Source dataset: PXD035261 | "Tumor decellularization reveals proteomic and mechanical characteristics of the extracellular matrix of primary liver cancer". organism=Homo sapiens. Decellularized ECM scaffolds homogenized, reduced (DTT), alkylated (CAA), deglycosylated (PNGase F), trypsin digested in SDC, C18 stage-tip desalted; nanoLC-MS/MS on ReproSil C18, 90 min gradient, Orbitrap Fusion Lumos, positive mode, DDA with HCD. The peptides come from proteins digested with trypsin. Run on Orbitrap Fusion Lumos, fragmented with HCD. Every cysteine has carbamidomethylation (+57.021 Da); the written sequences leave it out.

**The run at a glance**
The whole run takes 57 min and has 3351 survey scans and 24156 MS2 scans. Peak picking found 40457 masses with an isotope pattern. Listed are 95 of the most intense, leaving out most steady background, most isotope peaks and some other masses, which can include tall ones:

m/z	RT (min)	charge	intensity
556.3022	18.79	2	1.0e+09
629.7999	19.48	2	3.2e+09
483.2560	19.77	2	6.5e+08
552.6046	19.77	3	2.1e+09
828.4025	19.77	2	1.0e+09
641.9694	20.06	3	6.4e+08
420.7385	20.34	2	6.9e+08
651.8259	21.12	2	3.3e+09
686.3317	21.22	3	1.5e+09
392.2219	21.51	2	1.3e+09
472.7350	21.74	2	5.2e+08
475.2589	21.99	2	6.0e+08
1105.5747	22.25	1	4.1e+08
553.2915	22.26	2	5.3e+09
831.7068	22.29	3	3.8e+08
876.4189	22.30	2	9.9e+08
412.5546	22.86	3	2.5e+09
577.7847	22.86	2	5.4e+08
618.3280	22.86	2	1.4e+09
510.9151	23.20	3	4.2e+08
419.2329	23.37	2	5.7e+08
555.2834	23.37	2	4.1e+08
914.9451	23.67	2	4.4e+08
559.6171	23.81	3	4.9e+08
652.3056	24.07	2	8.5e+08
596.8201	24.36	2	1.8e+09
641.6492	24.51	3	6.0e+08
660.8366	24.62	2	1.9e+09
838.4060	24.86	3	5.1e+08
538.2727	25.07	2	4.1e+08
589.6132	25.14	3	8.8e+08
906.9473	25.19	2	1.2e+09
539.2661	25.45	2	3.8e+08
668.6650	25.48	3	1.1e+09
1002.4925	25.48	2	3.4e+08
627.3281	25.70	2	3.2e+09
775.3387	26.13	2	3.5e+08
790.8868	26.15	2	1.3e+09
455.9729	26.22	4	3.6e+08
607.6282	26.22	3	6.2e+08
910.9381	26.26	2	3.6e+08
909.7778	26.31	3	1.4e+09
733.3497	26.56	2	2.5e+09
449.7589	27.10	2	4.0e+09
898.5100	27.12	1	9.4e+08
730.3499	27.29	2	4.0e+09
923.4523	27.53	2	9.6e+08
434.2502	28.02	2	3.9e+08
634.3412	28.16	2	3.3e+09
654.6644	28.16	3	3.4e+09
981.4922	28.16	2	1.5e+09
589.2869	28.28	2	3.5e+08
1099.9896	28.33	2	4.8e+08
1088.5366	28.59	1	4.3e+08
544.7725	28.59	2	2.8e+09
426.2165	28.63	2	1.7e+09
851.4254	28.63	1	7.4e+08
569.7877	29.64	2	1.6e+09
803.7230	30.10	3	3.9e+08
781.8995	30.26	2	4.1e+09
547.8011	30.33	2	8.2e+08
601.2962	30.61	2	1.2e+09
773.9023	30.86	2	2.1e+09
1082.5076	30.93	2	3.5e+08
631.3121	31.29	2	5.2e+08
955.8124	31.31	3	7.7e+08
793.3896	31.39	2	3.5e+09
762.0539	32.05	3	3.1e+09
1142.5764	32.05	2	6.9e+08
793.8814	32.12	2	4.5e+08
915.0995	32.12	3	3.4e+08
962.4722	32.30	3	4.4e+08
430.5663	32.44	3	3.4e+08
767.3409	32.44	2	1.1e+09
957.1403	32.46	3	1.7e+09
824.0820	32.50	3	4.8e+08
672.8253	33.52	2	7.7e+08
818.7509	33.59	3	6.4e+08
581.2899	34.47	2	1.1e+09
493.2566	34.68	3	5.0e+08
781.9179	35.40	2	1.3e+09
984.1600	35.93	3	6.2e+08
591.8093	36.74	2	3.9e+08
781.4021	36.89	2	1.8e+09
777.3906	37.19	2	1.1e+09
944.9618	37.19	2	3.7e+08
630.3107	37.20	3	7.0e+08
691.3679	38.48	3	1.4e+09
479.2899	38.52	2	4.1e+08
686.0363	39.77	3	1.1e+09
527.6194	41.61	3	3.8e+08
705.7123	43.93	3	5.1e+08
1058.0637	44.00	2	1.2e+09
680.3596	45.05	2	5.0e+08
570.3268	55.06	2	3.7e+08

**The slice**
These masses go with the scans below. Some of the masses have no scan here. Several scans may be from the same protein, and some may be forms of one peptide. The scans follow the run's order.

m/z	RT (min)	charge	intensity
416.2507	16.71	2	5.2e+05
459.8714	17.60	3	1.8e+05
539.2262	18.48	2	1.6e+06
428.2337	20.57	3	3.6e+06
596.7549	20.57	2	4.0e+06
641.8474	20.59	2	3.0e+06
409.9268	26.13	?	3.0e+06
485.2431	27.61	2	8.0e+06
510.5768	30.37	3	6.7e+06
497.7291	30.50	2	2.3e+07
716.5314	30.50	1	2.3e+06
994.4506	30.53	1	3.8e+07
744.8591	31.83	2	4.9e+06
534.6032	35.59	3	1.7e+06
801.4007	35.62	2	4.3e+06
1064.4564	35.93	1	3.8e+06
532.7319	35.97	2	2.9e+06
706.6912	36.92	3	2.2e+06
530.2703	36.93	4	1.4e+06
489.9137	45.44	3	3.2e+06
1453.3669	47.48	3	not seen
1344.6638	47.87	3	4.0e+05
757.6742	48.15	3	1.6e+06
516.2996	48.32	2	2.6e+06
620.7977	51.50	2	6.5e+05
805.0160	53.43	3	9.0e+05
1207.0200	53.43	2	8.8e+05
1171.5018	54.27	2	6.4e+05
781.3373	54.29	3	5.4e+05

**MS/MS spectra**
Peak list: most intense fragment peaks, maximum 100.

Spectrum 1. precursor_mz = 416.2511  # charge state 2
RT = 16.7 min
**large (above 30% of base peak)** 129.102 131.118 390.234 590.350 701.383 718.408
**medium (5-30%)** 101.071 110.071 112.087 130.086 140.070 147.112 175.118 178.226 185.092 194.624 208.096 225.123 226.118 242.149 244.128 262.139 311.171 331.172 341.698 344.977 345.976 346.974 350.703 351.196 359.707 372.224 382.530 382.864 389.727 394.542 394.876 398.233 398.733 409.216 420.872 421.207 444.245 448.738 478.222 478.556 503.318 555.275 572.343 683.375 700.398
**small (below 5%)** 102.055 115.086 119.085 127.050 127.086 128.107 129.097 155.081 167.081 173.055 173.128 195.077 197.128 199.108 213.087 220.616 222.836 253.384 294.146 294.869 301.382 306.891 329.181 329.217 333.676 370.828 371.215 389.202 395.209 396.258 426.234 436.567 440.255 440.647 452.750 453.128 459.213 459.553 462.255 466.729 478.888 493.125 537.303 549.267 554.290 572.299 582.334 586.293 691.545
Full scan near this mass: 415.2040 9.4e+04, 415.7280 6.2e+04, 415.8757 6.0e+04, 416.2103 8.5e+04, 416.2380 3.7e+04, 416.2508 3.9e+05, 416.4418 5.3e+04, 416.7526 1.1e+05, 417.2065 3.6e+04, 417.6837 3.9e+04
Interpretation: IQSIKDK
Certainty: 99%
Other possibilities: none found
Source protein: Collagen alpha-3(VI) chain (COL6A3, P12111)
Fragment ions: 147.112 y1 | 262.139 y2 | 390.234 y3 | 503.318 y4 | 590.350 y5 | 718.408 y6 | 359.707 y6^2 | 242.149 b2 | 329.181 b3 | 129.102 y1-H2O | 130.086 y1-NH3 | 244.128 y2-H2O | 372.224 y3-H2O | 572.343 y5-H2O | 700.398 y6-H2O | 701.383 y6-NH3 | 350.703 y6-H2O^2 | 351.196 y6-NH3^2 | 225.123 b2-NH3 | 311.171 b3-H2O | 329.217 int SIK | 444.245 int SIKD | 101.071 Imm-Q

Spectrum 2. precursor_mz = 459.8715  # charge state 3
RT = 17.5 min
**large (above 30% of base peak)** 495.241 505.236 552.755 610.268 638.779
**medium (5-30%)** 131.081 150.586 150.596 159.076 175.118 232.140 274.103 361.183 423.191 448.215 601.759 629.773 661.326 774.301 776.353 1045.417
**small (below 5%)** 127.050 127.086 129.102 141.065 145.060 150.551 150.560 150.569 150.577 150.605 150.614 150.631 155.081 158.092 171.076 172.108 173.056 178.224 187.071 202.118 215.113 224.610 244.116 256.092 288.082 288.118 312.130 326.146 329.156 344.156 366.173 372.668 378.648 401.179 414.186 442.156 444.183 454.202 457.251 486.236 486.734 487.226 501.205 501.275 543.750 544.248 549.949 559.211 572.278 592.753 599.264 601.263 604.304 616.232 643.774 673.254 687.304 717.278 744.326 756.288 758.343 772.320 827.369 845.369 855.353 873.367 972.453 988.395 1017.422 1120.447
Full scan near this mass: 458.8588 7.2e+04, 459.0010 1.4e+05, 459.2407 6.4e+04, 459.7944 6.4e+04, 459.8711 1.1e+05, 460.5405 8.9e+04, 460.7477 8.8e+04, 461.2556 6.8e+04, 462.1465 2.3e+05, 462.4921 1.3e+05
Interpretation: TGDDGRDGVGSEGR
Certainty: 99%
Other possibilities: none found
Source protein: Collagen alpha-3(VI) chain (COL6A3, P12111)
Fragment ions: 175.118 y1 | 232.140 y2 | 361.183 y3 | 448.215 y4 | 224.610 y4^2 | 505.236 y5 | 604.304 y6 | 661.326 y7 | 776.353 y8 | 495.241 y10^2 | 552.755 y11^2 | 610.268 y12^2 | 638.779 y13^2 | 159.076 b2 | 274.103 b3 | 717.278 b7 | 774.301 b8 | 873.367 b9 | 1017.422 b11 | 158.092 y1-NH3 | 215.113 y2-NH3 | 344.156 y3-NH3 | 487.226 y5-H2O | 244.116 y5-H2O^2 | 758.343 y8-H2O | 972.453 y10-NH3 | 486.236 y10-H2O^2 | 543.750 y11-H2O^2 | 601.263 y12-H2O^2 | 601.759 y12-NH3^2 | 629.773 y13-H2O^2 | 141.065 b2-H2O | 256.092 b3-H2O | 756.288 b8-H2O | 378.648 b8-H2O^2 | 855.353 b9-H2O | 131.081 a2 | 845.369 a9 | 127.050 int GS-H2O | 145.060 int GS | 173.056 int GD | 187.071 int EG | 288.082 int GDD | 329.156 int DGR | 444.183 int DDGR | 486.734 y10-H2O^2+i | 544.248 y11-H2O^2+i

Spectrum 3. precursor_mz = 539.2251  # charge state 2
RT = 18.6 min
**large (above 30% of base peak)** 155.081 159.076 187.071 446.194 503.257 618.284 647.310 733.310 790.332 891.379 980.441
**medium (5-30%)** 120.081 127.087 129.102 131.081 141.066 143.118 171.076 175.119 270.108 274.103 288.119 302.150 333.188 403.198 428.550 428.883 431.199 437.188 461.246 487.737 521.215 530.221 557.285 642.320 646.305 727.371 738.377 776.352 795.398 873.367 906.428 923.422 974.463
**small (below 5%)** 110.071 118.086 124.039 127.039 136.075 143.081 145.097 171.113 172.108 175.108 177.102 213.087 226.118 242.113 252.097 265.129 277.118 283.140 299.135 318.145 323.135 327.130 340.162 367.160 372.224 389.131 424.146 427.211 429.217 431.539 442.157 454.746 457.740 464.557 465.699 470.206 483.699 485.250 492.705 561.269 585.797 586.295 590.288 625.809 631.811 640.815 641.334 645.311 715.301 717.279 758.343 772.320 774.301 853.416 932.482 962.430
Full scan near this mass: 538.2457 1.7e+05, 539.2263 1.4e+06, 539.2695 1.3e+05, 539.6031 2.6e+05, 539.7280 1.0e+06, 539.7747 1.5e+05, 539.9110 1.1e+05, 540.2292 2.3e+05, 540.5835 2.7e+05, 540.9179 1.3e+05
Interpretation: GETGDDGRDGV
Certainty: 99%
Other possibilities: none found
Source protein: Collagen alpha-3(VI) chain (COL6A3, P12111)
Fragment ions: 118.086 y1 | 175.108 y2 | 503.257 y5 | 618.284 y6 | 733.310 y7 | 367.160 y7^2 | 790.332 y8 | 891.379 y9 | 446.194 y9^2 | 187.071 b2 | 288.119 b3 | 485.250 y5-H2O | 715.301 y7-H2O | 772.320 y8-H2O | 873.367 y9-H2O | 437.188 y9-H2O^2 | 270.108 b3-H2O | 327.130 b4-H2O | 442.157 b5-H2O | 159.076 a2 | 530.221 precursor-H2O^2 | 274.103 int TGD | 389.131 int TGDD

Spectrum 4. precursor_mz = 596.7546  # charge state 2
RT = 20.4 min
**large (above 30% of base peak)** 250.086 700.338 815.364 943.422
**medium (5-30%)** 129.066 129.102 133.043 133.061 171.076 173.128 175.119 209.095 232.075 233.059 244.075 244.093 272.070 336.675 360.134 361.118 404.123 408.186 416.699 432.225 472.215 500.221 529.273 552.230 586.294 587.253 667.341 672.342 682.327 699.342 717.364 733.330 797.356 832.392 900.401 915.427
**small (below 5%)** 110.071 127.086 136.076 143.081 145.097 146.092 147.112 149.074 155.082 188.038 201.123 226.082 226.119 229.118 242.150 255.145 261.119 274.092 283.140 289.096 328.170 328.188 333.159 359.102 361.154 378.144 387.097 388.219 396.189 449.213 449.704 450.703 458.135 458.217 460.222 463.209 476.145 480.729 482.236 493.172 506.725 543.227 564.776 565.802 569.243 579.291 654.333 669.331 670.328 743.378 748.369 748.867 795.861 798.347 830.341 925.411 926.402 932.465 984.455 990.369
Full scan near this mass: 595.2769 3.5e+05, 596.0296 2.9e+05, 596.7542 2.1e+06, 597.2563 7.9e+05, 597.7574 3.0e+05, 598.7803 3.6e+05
Interpretation: GNRGDSIDQCA
Certainty: 99%
Other possibilities: none found
Source protein: Collagen alpha-3(VI) chain (COL6A3, P12111)
Fragment ions: 250.086 y2 | 378.144 y3 | 493.172 y4 | 328.170 b3 | 500.221 b5 | 587.253 b6 | 700.338 b7 | 815.364 b8 | 408.186 b8^2 | 943.422 b9 | 472.215 b9^2 | 552.230 b10^2 | 232.075 y2-H2O | 360.134 y3-H2O | 361.118 y3-NH3 | 476.145 y4-NH3 | 569.243 b6-H2O | 682.327 b7-H2O | 797.356 b8-H2O | 925.411 b9-H2O | 926.402 b9-NH3 | 463.209 b9-H2O^2 | 543.227 b10-H2O^2 | 672.342 a7 | 915.427 a9 | 173.128 int SI-CO | 201.123 int SI | 229.118 int ID | 244.093 int DQ | 289.096 int QC | 404.123 int DQC | 133.043 Imm-C(cam)

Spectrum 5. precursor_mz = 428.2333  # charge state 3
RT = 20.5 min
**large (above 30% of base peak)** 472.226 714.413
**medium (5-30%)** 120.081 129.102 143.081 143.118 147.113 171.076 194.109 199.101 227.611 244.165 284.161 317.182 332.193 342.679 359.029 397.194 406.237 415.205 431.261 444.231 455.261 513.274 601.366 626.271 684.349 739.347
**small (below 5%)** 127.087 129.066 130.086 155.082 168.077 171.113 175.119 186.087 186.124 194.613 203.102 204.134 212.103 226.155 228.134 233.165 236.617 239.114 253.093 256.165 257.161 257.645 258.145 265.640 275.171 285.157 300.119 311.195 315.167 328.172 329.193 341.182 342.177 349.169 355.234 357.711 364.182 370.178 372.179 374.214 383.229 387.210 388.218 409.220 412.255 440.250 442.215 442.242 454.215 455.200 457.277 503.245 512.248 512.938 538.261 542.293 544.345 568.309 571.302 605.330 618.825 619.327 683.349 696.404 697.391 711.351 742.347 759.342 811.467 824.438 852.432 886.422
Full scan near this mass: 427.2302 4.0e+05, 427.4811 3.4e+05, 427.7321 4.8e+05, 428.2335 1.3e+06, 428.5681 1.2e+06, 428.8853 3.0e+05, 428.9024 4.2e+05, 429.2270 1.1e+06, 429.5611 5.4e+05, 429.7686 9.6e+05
Interpretation: RGNSGPP[Oxidation]GIVGQK
Certainty: 90%
Other possibilities: none found
Source protein: Collagen alpha-3(VI) chain (COL6A3, P12111)
Fragment ions: 147.113 y1 | 275.171 y2 | 332.193 y3 | 431.261 y4 | 544.345 y5 | 601.366 y6 | 714.413 y7 | 357.711 y7^2 | 811.467 y8 | 406.237 y8^2 | 328.172 b3 | 415.205 b4 | 472.226 b5 | 236.617 b5^2 | 739.347 b8 | 370.178 b8^2 | 852.432 b9 | 129.102 y1-H2O | 130.086 y1-NH3 | 257.161 y2-H2O | 258.145 y2-NH3 | 315.167 y3-NH3 | 697.391 y7-NH3 | 397.194 b4-H2O | 199.101 b4-H2O^2 | 454.215 b5-H2O | 455.200 b5-NH3 | 227.611 b5-H2O^2 | 387.210 a4 | 444.231 a5 | 711.351 a8 | 824.438 a9 | 127.087 int GP-CO | 143.081 int P[Oxidation]G-CO | 143.118 int GI-CO | 155.082 int GP | 171.076 int P[Oxidation]G | 171.113 int GI | 186.087 int GQ | 284.161 int P[Oxidation]GI | 285.157 int VGQ | 383.229 int P[Oxidation]GIV | 440.250 int P[Oxidation]GIVG | 568.309 int P[Oxidation]GIVGQ

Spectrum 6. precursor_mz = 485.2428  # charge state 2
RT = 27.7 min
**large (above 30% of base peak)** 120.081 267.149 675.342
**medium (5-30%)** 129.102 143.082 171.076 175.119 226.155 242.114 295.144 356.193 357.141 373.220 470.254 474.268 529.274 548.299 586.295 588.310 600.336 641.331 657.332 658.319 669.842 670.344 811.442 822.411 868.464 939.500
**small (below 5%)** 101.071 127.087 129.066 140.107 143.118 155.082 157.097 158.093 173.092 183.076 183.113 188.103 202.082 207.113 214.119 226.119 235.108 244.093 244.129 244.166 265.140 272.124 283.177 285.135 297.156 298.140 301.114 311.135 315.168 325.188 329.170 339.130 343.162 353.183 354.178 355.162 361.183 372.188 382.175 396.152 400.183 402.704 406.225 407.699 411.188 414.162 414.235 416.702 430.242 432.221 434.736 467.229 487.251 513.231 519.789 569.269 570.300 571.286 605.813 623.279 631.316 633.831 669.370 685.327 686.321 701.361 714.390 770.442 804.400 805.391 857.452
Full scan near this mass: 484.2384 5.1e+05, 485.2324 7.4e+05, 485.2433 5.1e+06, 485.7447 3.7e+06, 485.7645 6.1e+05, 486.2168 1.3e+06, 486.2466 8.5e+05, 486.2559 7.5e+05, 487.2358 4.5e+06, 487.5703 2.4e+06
Interpretation: FFSNTPTR
Certainty: 99%
Other possibilities: none found
Source protein: Collagen alpha-3(VI) chain (COL6A3, P12111)
Fragment ions: 175.119 y1 | 373.220 y3 | 474.268 y4 | 588.310 y5 | 675.342 y6 | 822.411 y7 | 295.144 b2 | 382.175 b3 | 158.093 y1-NH3 | 356.193 y3-NH3 | 570.300 y5-H2O | 571.286 y5-NH3 | 657.332 y6-H2O | 658.319 y6-NH3 | 329.170 y6-H2O^2 | 804.400 y7-H2O | 805.391 y7-NH3 | 402.704 y7-H2O^2 | 267.149 a2 | 354.178 a3 | 202.082 int SN | 207.113 int FS-CO | 235.108 int FS | 400.183 int SNTP | 120.081 Imm-F

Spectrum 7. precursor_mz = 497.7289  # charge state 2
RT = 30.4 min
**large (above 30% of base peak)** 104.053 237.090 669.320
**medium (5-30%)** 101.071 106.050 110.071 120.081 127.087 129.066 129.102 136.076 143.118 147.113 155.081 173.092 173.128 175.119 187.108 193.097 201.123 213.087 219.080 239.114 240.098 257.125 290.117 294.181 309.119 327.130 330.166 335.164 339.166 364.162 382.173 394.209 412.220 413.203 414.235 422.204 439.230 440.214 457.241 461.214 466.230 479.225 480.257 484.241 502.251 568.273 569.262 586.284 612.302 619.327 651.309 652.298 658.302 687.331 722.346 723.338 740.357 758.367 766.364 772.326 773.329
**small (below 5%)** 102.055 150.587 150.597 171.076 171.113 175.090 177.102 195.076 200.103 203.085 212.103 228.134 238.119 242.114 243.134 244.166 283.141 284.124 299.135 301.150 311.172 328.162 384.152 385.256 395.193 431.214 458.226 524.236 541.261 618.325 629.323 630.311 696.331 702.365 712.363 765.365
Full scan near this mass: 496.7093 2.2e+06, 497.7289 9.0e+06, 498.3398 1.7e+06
Interpretation: QQSLETAMS
Certainty: 99%
Other possibilities: none found
Source protein: Collagen alpha-3(VI) chain (COL6A3, P12111)
Fragment ions: 106.050 y1 | 237.090 y2 | 257.125 b2 | 457.241 b4 | 586.284 b5 | 687.331 b6 | 758.367 b7 | 219.080 y2-H2O | 290.117 y3-H2O | 239.114 b2-H2O | 240.098 b2-NH3 | 327.130 b3-NH3 | 439.230 b4-H2O | 440.214 b4-NH3 | 568.273 b5-H2O | 569.262 b5-NH3 | 669.320 b6-H2O | 740.357 b7-H2O | 101.071 a1 | 155.081 int TA-H2O | 173.092 int TA | 173.128 int SL-CO | 175.090 int AM-CO | 201.123 int SL | 203.085 int AM | 243.134 int LE | 330.166 int SLE | 431.214 int SLET | 458.226 int QSLE | 102.055 Imm-E | 104.053 Imm-M

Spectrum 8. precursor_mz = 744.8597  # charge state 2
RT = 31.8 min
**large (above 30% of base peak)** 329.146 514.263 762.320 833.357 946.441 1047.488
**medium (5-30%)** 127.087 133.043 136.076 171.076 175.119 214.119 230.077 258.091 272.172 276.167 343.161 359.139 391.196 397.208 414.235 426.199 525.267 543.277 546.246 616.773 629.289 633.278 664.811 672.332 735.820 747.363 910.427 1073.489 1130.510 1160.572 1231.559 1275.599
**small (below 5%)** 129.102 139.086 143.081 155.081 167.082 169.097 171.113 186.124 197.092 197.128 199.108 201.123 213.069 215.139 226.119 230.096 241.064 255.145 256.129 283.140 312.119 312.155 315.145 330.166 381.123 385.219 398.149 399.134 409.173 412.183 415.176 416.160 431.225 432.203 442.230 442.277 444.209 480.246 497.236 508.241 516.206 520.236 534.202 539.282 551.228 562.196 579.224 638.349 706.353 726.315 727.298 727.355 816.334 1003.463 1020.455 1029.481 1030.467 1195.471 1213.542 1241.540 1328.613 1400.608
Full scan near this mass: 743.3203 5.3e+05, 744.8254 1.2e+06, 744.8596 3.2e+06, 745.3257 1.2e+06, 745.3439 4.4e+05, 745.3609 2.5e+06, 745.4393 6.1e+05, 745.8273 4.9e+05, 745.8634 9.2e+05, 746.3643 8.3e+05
Interpretation: VNDLTIAESNCPR
Certainty: 99%
Other possibilities: none found
Source protein: Collagen alpha-3(VI) chain (COL6A3, P12111)
Fragment ions: 175.119 y1 | 272.172 y2 | 432.203 y3 | 546.246 y4 | 633.278 y5 | 762.320 y6 | 833.357 y7 | 946.441 y8 | 1047.488 y9 | 1160.572 y10 | 1275.599 y11 | 214.119 b2 | 329.146 b3 | 442.230 b4 | 543.277 b5 | 255.145 y2-NH3 | 415.176 y3-NH3 | 816.334 y7-NH3 | 1029.481 y9-H2O | 1030.467 y9-NH3 | 197.092 b2-NH3 | 312.119 b3-NH3 | 525.267 b5-H2O | 638.349 b6-H2O | 186.124 a2 | 414.235 a4 | 197.128 int LT-H2O | 215.139 int LT | 230.077 int ND | 230.096 int CP-CO | 258.091 int CP | 312.155 int DLT-H2O | 330.166 int DLT | 343.161 int NDL | 444.209 int NDLT | 133.043 Imm-C(cam)

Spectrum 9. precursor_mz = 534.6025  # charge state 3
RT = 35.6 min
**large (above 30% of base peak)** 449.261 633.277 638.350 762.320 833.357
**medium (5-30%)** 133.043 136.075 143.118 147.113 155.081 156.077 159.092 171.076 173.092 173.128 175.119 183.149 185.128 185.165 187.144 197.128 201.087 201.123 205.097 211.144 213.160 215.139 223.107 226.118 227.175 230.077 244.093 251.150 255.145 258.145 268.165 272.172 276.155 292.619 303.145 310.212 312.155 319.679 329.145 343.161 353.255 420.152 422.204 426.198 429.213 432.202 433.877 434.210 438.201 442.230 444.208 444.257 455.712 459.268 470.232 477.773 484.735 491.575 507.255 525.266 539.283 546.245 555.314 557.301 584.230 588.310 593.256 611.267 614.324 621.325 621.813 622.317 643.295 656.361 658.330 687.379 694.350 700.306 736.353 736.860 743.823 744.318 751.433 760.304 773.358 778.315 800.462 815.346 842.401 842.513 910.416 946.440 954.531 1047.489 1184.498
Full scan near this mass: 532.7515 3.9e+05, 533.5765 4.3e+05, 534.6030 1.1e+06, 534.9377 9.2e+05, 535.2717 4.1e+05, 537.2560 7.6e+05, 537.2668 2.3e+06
Relative to scan 8, this peptide measures about 113.08 Da heavier. Recurring here: that scan's y2, y3, y4, y5, y6, y7, y8 and y9. Moved by the same mass: scan 8's b3 to 442.230 (b4 here), b4 to 555.314 (b5 here), b5 to 656.361 (b6 here).
Interpretation: IVNDLTIAESNCPR
Certainty: 99%
Other possibilities: none found
Source protein: Collagen alpha-3(VI) chain (COL6A3, P12111)
Fragment ions: 175.119 y1 | 272.172 y2 | 432.202 y3 | 546.245 y4 | 633.277 y5 | 762.320 y6 | 833.357 y7 | 946.440 y8 | 1047.489 y9 | 213.160 b2 | 442.230 b4 | 555.314 b5 | 656.361 b6 | 255.145 y2-NH3 | 815.346 y7-H2O | 736.353 y13-NH3^2 | 638.350 b6-H2O | 751.433 b7-H2O | 185.165 a2 | 173.092 int AE-CO | 185.128 int IA | 187.144 int LT-CO | 197.128 int LT-H2O | 201.087 int AE | 215.139 int LT | 230.077 int ND | 329.145 int VND | 343.161 int NDL | 444.208 int NDLT | 133.043 Imm-C(cam) | 736.860 y13-NH3^2+i

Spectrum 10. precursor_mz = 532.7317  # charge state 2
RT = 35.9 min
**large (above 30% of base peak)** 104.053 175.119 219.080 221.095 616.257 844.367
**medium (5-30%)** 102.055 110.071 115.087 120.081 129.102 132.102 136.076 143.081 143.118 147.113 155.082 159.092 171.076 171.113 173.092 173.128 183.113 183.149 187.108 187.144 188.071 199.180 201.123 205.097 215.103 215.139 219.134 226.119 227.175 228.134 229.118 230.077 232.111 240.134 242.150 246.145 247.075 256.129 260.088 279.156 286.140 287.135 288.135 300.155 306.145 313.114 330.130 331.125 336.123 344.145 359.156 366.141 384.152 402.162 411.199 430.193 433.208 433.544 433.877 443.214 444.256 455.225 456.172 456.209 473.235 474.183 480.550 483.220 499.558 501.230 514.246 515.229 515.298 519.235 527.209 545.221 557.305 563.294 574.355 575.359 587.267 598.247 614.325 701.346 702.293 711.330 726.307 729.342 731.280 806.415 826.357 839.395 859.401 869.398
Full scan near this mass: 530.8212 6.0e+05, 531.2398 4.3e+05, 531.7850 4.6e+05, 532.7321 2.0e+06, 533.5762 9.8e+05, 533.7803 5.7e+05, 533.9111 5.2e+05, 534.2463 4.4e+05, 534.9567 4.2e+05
Interpretation: AAGSDVDIDMA
Certainty: 99%
Other possibilities: none found
Source protein: Collagen alpha-3(VI) chain (COL6A3, P12111)
Fragment ions: 221.095 y2 | 336.123 y3 | 143.081 b2 | 287.135 b4 | 402.162 b5 | 501.230 b6 | 616.257 b7 | 729.342 b8 | 844.367 b9 | 384.152 b5-H2O | 483.220 b6-H2O | 598.247 b7-H2O | 711.330 b8-H2O | 826.357 b9-H2O | 115.087 a2 | 473.235 a6 | 701.346 a8 | 260.088 int GSD | 330.130 int DVD | 331.125 int AGSD | 344.145 int DID | 359.156 int GSDV | 443.214 int DVDI | 104.053 Imm-M

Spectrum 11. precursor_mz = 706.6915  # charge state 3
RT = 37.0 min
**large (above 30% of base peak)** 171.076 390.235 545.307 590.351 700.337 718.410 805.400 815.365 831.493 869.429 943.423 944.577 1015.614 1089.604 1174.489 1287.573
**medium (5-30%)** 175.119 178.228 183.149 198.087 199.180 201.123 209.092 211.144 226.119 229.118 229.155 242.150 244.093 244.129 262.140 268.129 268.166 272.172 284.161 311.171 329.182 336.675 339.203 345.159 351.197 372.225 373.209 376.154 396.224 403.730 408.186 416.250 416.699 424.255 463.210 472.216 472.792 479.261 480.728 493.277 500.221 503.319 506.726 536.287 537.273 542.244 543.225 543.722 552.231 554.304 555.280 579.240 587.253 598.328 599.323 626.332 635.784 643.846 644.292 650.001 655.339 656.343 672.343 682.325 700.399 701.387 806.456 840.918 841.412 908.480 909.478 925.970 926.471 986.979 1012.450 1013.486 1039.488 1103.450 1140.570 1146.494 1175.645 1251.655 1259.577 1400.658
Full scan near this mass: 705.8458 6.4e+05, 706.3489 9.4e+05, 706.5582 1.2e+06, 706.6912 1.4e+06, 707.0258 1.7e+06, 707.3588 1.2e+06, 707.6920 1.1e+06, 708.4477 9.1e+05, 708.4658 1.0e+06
Relative to scan 4, this peptide measures about 925.56 Da heavier. The peaks in common include scan 4's b5, b6, b7, b8, b8^2, b9, b9^2 and b10^2. Shifted by that mass: that scan's y2 to 1175.645 (y10 here).
Interpretation: GNRGDSIDQCALIQSIKDK
Certainty: 99%
Other possibilities: none found
Source protein: Collagen alpha-3(VI) chain (COL6A3, P12111)
Fragment ions: 262.140 y2 | 390.235 y3 | 503.319 y4 | 590.351 y5 | 718.410 y6 | 831.493 y7 | 416.250 y7^2 | 944.577 y8 | 472.792 y8^2 | 1015.614 y9 | 1175.645 y10 | 500.221 b5 | 587.253 b6 | 700.337 b7 | 815.365 b8 | 408.186 b8^2 | 943.423 b9 | 472.216 b9^2 | 1103.450 b10 | 552.231 b10^2 | 1174.489 b11 | 1287.573 b12 | 644.292 b12^2 | 1400.658 b13 | 244.129 y2-H2O | 372.225 y3-H2O | 373.209 y3-NH3 | 700.399 y6-H2O | 701.387 y6-NH3 | 351.197 y6-NH3^2 | 643.846 y11-NH3^2 | 682.325 b7-H2O | 463.210 b9-H2O^2 | 543.225 b10-H2O^2 | 543.722 b10-NH3^2 | 579.240 b11-NH3^2 | 635.784 b12-NH3^2 | 672.343 a7 | 1146.494 a11 | 1259.577 a12 | 201.123 int SI | 229.118 int ID | 242.150 int IQ | 244.093 int DQ | 311.171 int IQS-H2O | 329.182 int IQS | 345.159 int CAL

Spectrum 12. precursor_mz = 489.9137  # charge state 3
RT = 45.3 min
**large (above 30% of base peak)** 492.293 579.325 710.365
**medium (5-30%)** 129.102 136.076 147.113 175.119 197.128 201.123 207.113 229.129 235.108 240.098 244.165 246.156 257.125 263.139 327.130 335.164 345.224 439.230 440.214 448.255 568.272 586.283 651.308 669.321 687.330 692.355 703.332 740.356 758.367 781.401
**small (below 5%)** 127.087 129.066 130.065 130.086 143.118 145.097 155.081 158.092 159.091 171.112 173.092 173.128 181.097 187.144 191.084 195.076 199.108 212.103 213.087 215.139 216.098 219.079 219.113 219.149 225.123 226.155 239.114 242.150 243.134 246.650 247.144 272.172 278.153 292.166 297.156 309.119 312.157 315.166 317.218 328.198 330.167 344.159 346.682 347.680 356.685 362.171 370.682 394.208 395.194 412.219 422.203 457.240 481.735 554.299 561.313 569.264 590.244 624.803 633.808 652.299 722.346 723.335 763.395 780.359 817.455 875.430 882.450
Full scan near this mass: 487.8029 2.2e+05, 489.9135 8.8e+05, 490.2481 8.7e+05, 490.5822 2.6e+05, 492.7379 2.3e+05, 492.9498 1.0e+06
Against scan 7, the neutral mass is about 473.28 Da heavier. The peaks in common include scan 7's b2, b4, b5, b6 and b7. Moved by the same mass: that scan's y1 to 579.325 (y5 here), y2 to 710.365 (y6 here).
Interpretation: QQSLETAMSFVAR
Certainty: 99%
Other possibilities: none found
Source protein: Collagen alpha-3(VI) chain (COL6A3, P12111)
Fragment ions: 175.119 y1 | 246.156 y2 | 345.224 y3 | 492.293 y4 | 246.650 y4^2 | 579.325 y5 | 710.365 y6 | 781.401 y7 | 882.450 y8 | 257.125 b2 | 344.159 b3 | 457.240 b4 | 586.283 b5 | 687.330 b6 | 758.367 b7 | 158.092 y1-NH3 | 328.198 y3-NH3 | 561.313 y5-H2O | 692.355 y6-H2O | 346.682 y6-H2O^2 | 763.395 y7-H2O | 239.114 b2-H2O | 240.098 b2-NH3 | 327.130 b3-NH3 | 439.230 b4-H2O | 440.214 b4-NH3 | 568.272 b5-H2O | 669.321 b6-H2O | 740.356 b7-H2O | 229.129 a2 | 143.118 int VA-CO | 145.097 int TA-CO | 155.081 int TA-H2O | 171.112 int VA | 173.092 int TA | 173.128 int SL-CO | 191.084 int MS-CO | 201.123 int SL | 207.113 int SF-CO | 215.139 int LE-CO | 216.098 int QS | 219.079 int MS | 219.149 int FV-CO | 225.123 int LE-H2O | 235.108 int SF | 243.134 int LE | 247.144 int FV | 312.157 int SLE-H2O | 330.167 int SLE

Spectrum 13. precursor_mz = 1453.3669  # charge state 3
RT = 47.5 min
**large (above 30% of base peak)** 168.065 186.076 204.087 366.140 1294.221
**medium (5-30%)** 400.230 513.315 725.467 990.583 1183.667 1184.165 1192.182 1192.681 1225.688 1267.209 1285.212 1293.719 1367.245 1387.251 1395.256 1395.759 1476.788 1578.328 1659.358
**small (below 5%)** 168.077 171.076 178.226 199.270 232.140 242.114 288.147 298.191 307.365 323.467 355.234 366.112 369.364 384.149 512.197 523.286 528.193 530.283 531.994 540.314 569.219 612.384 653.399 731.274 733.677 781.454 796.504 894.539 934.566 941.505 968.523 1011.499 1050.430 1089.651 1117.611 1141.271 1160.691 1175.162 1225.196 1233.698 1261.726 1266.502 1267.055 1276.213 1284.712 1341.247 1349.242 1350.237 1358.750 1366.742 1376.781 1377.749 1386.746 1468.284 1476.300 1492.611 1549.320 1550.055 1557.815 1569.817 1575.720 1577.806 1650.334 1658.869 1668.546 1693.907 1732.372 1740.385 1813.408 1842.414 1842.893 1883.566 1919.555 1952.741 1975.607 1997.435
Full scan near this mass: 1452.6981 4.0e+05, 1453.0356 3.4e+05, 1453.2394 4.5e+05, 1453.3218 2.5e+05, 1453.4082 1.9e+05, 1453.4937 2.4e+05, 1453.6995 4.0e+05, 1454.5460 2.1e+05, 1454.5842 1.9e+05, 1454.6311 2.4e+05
Interpretation: no reliable match

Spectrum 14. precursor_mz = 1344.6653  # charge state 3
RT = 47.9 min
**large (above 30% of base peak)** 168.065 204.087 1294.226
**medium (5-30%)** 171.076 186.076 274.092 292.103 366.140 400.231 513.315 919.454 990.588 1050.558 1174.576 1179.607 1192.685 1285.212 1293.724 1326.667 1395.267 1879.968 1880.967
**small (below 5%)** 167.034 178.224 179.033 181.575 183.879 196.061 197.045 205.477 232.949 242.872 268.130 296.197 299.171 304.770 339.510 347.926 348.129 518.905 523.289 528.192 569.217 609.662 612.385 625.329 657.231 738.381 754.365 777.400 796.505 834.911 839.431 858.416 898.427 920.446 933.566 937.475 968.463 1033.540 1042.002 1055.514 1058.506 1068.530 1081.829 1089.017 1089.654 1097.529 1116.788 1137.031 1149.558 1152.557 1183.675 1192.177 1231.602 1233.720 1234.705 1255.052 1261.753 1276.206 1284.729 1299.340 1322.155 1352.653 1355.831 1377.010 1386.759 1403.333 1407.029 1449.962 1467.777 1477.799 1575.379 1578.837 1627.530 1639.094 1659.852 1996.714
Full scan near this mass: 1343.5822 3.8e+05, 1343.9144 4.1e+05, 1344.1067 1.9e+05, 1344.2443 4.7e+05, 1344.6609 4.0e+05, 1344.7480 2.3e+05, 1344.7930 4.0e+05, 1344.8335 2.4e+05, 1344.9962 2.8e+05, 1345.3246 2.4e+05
Interpretation: QLINALQINNTAVGHALVLPAGR carrying about 1648 Da of N-glycan of unsettled composition, taking the precursor as the M+1 isotope peak
Certainty: 90%
Other possibilities: none found
Source protein: Collagen alpha-3(VI) chain (COL6A3, P12111)
Fragment ions: 400.231 y4 | 513.315 y5 | 612.385 y6 | 796.505 y8 | 933.566 y9 | 990.588 y10 | 1089.654 y11 | 523.289 b5-NH3 | 168.065 HexNAc-2H2O | 186.076 HexNAc-H2O | 204.087 HexNAc | 366.140 HexHexNAc | 528.192 Hex2HexNAc | 1192.177 Y0^2 | 1293.724 Y1^2 | 1395.267 Y2^2 | 299.171 int INA | 1192.685 Y0^2+i | 1294.226 Y1^2+i

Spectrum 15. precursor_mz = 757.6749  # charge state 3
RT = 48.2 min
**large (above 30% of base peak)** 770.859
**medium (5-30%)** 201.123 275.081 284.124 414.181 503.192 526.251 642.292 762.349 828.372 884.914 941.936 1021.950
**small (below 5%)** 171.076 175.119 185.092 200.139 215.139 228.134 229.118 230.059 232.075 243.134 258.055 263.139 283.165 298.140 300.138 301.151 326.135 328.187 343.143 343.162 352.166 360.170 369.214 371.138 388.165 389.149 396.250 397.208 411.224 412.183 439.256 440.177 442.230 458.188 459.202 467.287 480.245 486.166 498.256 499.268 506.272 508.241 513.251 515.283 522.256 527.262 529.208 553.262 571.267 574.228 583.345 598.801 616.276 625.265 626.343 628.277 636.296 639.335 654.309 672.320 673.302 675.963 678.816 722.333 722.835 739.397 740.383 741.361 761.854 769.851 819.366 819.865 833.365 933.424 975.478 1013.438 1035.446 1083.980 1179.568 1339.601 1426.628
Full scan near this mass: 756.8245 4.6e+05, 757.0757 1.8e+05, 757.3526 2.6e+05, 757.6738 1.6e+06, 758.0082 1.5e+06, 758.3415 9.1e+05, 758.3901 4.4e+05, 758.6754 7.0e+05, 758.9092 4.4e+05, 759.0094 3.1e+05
Interpretation: DICNIDPSCGFGSWRPSFR
Certainty: 99%
Other possibilities: none found
Source protein: Collagen alpha-3(VI) chain (COL6A3, P12111)
Fragment ions: 175.119 y1 | 506.272 y4 | 598.801 y10^2 | 678.816 y11^2 | 722.333 y12^2 | 770.859 y13^2 | 828.372 y14^2 | 884.914 y15^2 | 941.936 y16^2 | 1021.950 y17^2 | 229.118 b2 | 389.149 b3 | 503.192 b4 | 616.276 b5 | 975.478 y8-NH3 | 1179.568 y10-NH3 | 1339.601 y11-NH3 | 1426.628 y12-NH3 | 761.854 y13-H2O^2 | 762.349 y13-NH3^2 | 819.366 y14-H2O^2 | 819.865 y14-NH3^2 | 933.424 y16-NH3^2 | 1013.438 y17-NH3^2 | 371.138 b3-H2O | 486.166 b4-NH3 | 201.123 a2 | 185.092 int PS | 200.139 int NI-CO | 228.134 int NI | 275.081 int CN | 343.162 int NID | 388.165 int ICN | 722.835 y12^2+i

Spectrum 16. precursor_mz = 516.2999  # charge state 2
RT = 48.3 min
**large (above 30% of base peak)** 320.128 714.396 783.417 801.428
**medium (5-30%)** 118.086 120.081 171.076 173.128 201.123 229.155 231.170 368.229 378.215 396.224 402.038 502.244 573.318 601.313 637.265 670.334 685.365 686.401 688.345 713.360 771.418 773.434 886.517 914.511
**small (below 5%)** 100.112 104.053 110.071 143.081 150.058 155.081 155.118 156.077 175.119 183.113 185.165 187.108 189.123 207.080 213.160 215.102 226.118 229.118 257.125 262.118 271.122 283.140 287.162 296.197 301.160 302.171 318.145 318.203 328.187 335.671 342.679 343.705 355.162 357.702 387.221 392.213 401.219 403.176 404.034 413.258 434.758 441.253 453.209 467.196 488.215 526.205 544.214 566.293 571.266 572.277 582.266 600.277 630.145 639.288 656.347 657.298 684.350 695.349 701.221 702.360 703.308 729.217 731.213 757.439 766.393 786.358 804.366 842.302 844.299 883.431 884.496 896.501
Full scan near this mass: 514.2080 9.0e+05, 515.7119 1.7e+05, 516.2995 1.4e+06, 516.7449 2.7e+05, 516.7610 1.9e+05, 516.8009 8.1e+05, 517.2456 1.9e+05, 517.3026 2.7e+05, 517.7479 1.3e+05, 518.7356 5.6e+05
Interpretation: MRDVVLSIV
Certainty: 99%
Other possibilities: none found
Source protein: Collagen alpha-3(VI) chain (COL6A3, P12111)
Fragment ions: 118.086 y1 | 231.170 y2 | 318.203 y3 | 403.176 b3 | 502.244 b4 | 601.313 b5 | 301.160 b5^2 | 714.396 b6 | 357.702 b6^2 | 801.428 b7 | 401.219 b7^2 | 914.511 b8 | 213.160 y2-H2O | 271.122 b2-NH3 | 783.417 b7-H2O | 392.213 b7-H2O^2 | 896.501 b8-H2O | 573.318 a5 | 686.401 a6 | 773.434 a7 | 886.517 a8 | 173.128 int LS-CO | 183.113 int LS-H2O | 187.108 int DV-CO | 201.123 int LS | 215.102 int DV | 104.053 Imm-M

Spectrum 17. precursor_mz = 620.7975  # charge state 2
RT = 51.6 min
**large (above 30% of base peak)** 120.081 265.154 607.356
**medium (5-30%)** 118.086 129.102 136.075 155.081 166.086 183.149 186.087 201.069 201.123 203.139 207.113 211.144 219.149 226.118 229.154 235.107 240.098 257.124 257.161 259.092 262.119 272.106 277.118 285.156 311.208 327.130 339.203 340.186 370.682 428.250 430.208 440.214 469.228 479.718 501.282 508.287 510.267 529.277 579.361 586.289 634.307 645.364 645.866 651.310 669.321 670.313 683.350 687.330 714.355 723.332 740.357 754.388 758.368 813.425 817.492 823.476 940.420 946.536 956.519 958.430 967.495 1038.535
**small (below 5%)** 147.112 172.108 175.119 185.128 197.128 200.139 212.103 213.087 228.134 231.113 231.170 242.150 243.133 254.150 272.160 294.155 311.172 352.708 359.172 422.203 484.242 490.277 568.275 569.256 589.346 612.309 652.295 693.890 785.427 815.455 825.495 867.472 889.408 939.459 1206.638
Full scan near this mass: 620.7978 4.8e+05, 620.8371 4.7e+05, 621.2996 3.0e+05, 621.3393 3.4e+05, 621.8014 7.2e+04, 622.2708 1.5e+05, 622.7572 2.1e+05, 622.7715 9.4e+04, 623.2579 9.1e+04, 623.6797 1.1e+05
Compared with scan 12, this peptide measures about 227.14 Da lighter. Shared peaks include that scan's b2, b6 and b7. Moved by the same mass: scan 12's y3 to 118.086 (y1 here), y4 to 265.154 (y2 here).
Interpretation: QQSLETAMSFV
Certainty: 99%
Other possibilities: none found
Source protein: Collagen alpha-3(VI) chain (COL6A3, P12111)
Fragment ions: 118.086 y1 | 265.154 y2 | 257.124 b2 | 687.330 b6 | 758.368 b7 | 889.408 b8 | 240.098 b2-NH3 | 327.130 b3-NH3 | 440.214 b4-NH3 | 568.275 b5-H2O | 569.256 b5-NH3 | 669.321 b6-H2O | 740.357 b7-H2O | 958.430 b9-H2O | 120.081 Imm-F

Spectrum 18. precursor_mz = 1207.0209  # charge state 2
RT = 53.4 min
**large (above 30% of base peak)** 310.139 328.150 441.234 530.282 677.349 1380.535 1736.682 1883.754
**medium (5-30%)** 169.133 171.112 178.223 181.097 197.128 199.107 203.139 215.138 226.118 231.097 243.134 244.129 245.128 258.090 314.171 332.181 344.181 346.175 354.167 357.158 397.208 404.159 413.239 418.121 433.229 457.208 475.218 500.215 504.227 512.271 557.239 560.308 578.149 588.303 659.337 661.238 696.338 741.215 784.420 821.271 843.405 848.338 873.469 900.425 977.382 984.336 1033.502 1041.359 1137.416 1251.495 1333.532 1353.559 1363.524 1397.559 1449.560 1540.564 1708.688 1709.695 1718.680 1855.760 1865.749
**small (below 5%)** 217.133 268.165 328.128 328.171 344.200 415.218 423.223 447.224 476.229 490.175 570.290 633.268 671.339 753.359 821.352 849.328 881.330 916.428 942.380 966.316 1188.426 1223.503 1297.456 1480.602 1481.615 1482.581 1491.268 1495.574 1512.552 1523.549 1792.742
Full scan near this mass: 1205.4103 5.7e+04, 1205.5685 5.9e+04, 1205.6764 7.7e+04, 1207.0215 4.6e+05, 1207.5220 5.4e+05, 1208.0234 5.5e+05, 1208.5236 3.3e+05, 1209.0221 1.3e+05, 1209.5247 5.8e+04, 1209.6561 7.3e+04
Interpretation: DKCPCCYGPLECPVFPTELA
Certainty: 99%
Other possibilities: none found
Source protein: Collagen alpha-3(VI) chain (COL6A3, P12111)
Fragment ions: 203.139 y2 | 332.181 y3 | 433.229 y4 | 530.282 y5 | 677.349 y6 | 873.469 y8 | 1033.502 y9 | 244.129 b2 | 404.159 b3 | 661.238 b5 | 821.271 b6 | 984.336 b7 | 1041.359 b8 | 1251.495 b10 | 1380.535 b11 | 1540.564 b12 | 1736.682 b14 | 1883.754 b15 | 942.380 b15^2 | 314.171 y3-H2O | 415.218 y4-H2O | 512.271 y5-H2O | 659.337 y6-H2O | 226.118 b2-H2O | 966.316 b7-H2O | 1523.549 b12-NH3 | 1718.680 b14-H2O | 1865.749 b15-H2O | 1223.503 a10 | 1708.688 a14 | 1855.760 a15 | 169.133 int PV-CO | 171.112 int PT-CO | 181.097 int PT-H2O | 197.128 int PV | 199.107 int PT | 215.138 int LE-CO | 217.133 int FP-CO | 231.097 int TE | 243.134 int LE | 245.128 int FP | 258.090 int CP | 268.165 int GPL | 310.139 int PTE-H2O | 328.150 int PTE | 344.181 int TEL | 346.175 int FPT | 357.158 int CPV | 397.208 int GPLE | 418.121 int CPC | 441.234 int PTEL | 475.218 int FPTE | 500.215 int PLEC | 504.227 int CPVF | 578.149 int CPCC | 671.339 int PVFPTE | 696.338 int PLECPV | 1709.695 a14+i

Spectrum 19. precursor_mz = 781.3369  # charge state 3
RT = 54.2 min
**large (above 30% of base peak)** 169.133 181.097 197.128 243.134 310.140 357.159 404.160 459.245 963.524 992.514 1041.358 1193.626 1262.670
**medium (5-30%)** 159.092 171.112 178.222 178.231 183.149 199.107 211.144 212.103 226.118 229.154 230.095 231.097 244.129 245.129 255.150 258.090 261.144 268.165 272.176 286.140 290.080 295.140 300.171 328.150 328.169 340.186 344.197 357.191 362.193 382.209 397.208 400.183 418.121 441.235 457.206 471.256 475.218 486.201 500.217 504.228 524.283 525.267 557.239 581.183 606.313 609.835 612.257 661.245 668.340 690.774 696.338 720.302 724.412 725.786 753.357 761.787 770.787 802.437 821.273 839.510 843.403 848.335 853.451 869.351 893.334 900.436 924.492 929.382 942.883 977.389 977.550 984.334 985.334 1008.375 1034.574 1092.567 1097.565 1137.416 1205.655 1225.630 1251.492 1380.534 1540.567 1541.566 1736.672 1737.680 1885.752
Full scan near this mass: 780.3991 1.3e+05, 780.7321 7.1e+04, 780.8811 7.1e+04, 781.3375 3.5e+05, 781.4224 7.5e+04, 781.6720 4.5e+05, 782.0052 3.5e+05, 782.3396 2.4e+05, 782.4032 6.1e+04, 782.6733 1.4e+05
Compared with scan 18, this peptide measures about 71.04 Da lighter. The peaks in common include scan 18's b3, b5, b6, b7, b8, b10, b11 and b12. Shifted by that mass: scan 18's y3 to 261.144 (y2 here), y4 to 362.193 (y3 here), y5 to 459.245 (y4 here), y6 to 606.313 (y5 here), y8 to 802.437 (y7 here).
Interpretation: DKCPCCYGPLECPVFPTEL
Certainty: 99%
Other possibilities: none found
Source protein: Collagen alpha-3(VI) chain (COL6A3, P12111)
Fragment ions: 261.144 y2 | 362.193 y3 | 459.245 y4 | 606.313 y5 | 802.437 y7 | 244.129 b2 | 404.160 b3 | 661.245 b5 | 821.273 b6 | 984.334 b7 | 1041.358 b8 | 1251.492 b10 | 1380.534 b11 | 690.774 b11^2 | 1540.567 b12 | 770.787 b12^2 | 243.134 y2-H2O | 441.235 y4-H2O | 226.118 b2-H2O | 761.787 b12-H2O^2 | 268.165 int GPL | 310.140 int PTE-H2O | 328.150 int PTE | 340.186 int PLE | 344.197 int PVF | 357.159 int CPV | 397.208 int GPLE | 418.121 int CPC | 475.218 int FPTE | 486.201 int ECPV | 500.217 int PLEC | 504.228 int CPVF | 581.183 int PCCY | 696.338 int PLECPV | 985.334 b7+i | 1541.566 b12+i

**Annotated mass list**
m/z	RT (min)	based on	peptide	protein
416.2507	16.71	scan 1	IQSIKDK	COL6A3
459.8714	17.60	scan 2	TGDDGRDGVGSEGR	COL6A3
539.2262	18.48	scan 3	GETGDDGRDGV	COL6A3
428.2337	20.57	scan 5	RGNSGPP[Oxidation]GIVGQK	COL6A3
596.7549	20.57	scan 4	GNRGDSIDQCA	COL6A3
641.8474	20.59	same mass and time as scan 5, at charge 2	RGNSGPP[Oxidation]GIVGQK	COL6A3
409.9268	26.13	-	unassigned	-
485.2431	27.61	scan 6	FFSNTPTR	COL6A3
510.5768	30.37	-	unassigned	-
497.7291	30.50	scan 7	QQSLETAMS	COL6A3
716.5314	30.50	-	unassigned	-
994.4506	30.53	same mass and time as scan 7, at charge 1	QQSLETAMS	COL6A3
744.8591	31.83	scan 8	VNDLTIAESNCPR	COL6A3
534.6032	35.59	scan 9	IVNDLTIAESNCPR	COL6A3
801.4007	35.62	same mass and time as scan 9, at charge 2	IVNDLTIAESNCPR	COL6A3
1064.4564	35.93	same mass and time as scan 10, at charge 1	AAGSDVDIDMA	COL6A3
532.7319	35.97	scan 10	AAGSDVDIDMA	COL6A3
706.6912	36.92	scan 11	GNRGDSIDQCALIQSIKDK	COL6A3
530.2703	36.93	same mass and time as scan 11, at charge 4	GNRGDSIDQCALIQSIKDK	COL6A3
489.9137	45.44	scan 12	QQSLETAMSFVAR	COL6A3
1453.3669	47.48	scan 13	unassigned	-
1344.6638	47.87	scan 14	QLINALQINNTAVGHALVLPAGR, glycosylated (about 1648 Da of glycan, composition uncertain), taking the precursor as the M+1 isotope peak	COL6A3
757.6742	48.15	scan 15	DICNIDPSCGFGSWRPSFR	COL6A3
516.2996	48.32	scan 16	MRDVVLSIV	COL6A3
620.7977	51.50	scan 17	QQSLETAMSFV	COL6A3
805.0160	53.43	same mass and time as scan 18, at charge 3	DKCPCCYGPLECPVFPTELA	COL6A3
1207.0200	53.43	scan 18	DKCPCCYGPLECPVFPTELA	COL6A3
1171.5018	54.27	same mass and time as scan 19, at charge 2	DKCPCCYGPLECPVFPTEL	COL6A3
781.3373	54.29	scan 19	DKCPCCYGPLECPVFPTEL	COL6A3

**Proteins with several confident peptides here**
- Scans 1, 2, 3, 4, 5, 6, 7, 8, 9, 10, 11, 12, 14, 15, 16, 17, 18 and 19: 18 peptides of Collagen alpha-3(VI) chain (COL6A3, P12111). These scans cover residues 2291-2306, 2343-2355, 2368-2404, 2421-2441, 2484-2496, 2514-2521, 2550-2572, 2589-2607 and 2611-2621 of its 3177 residues.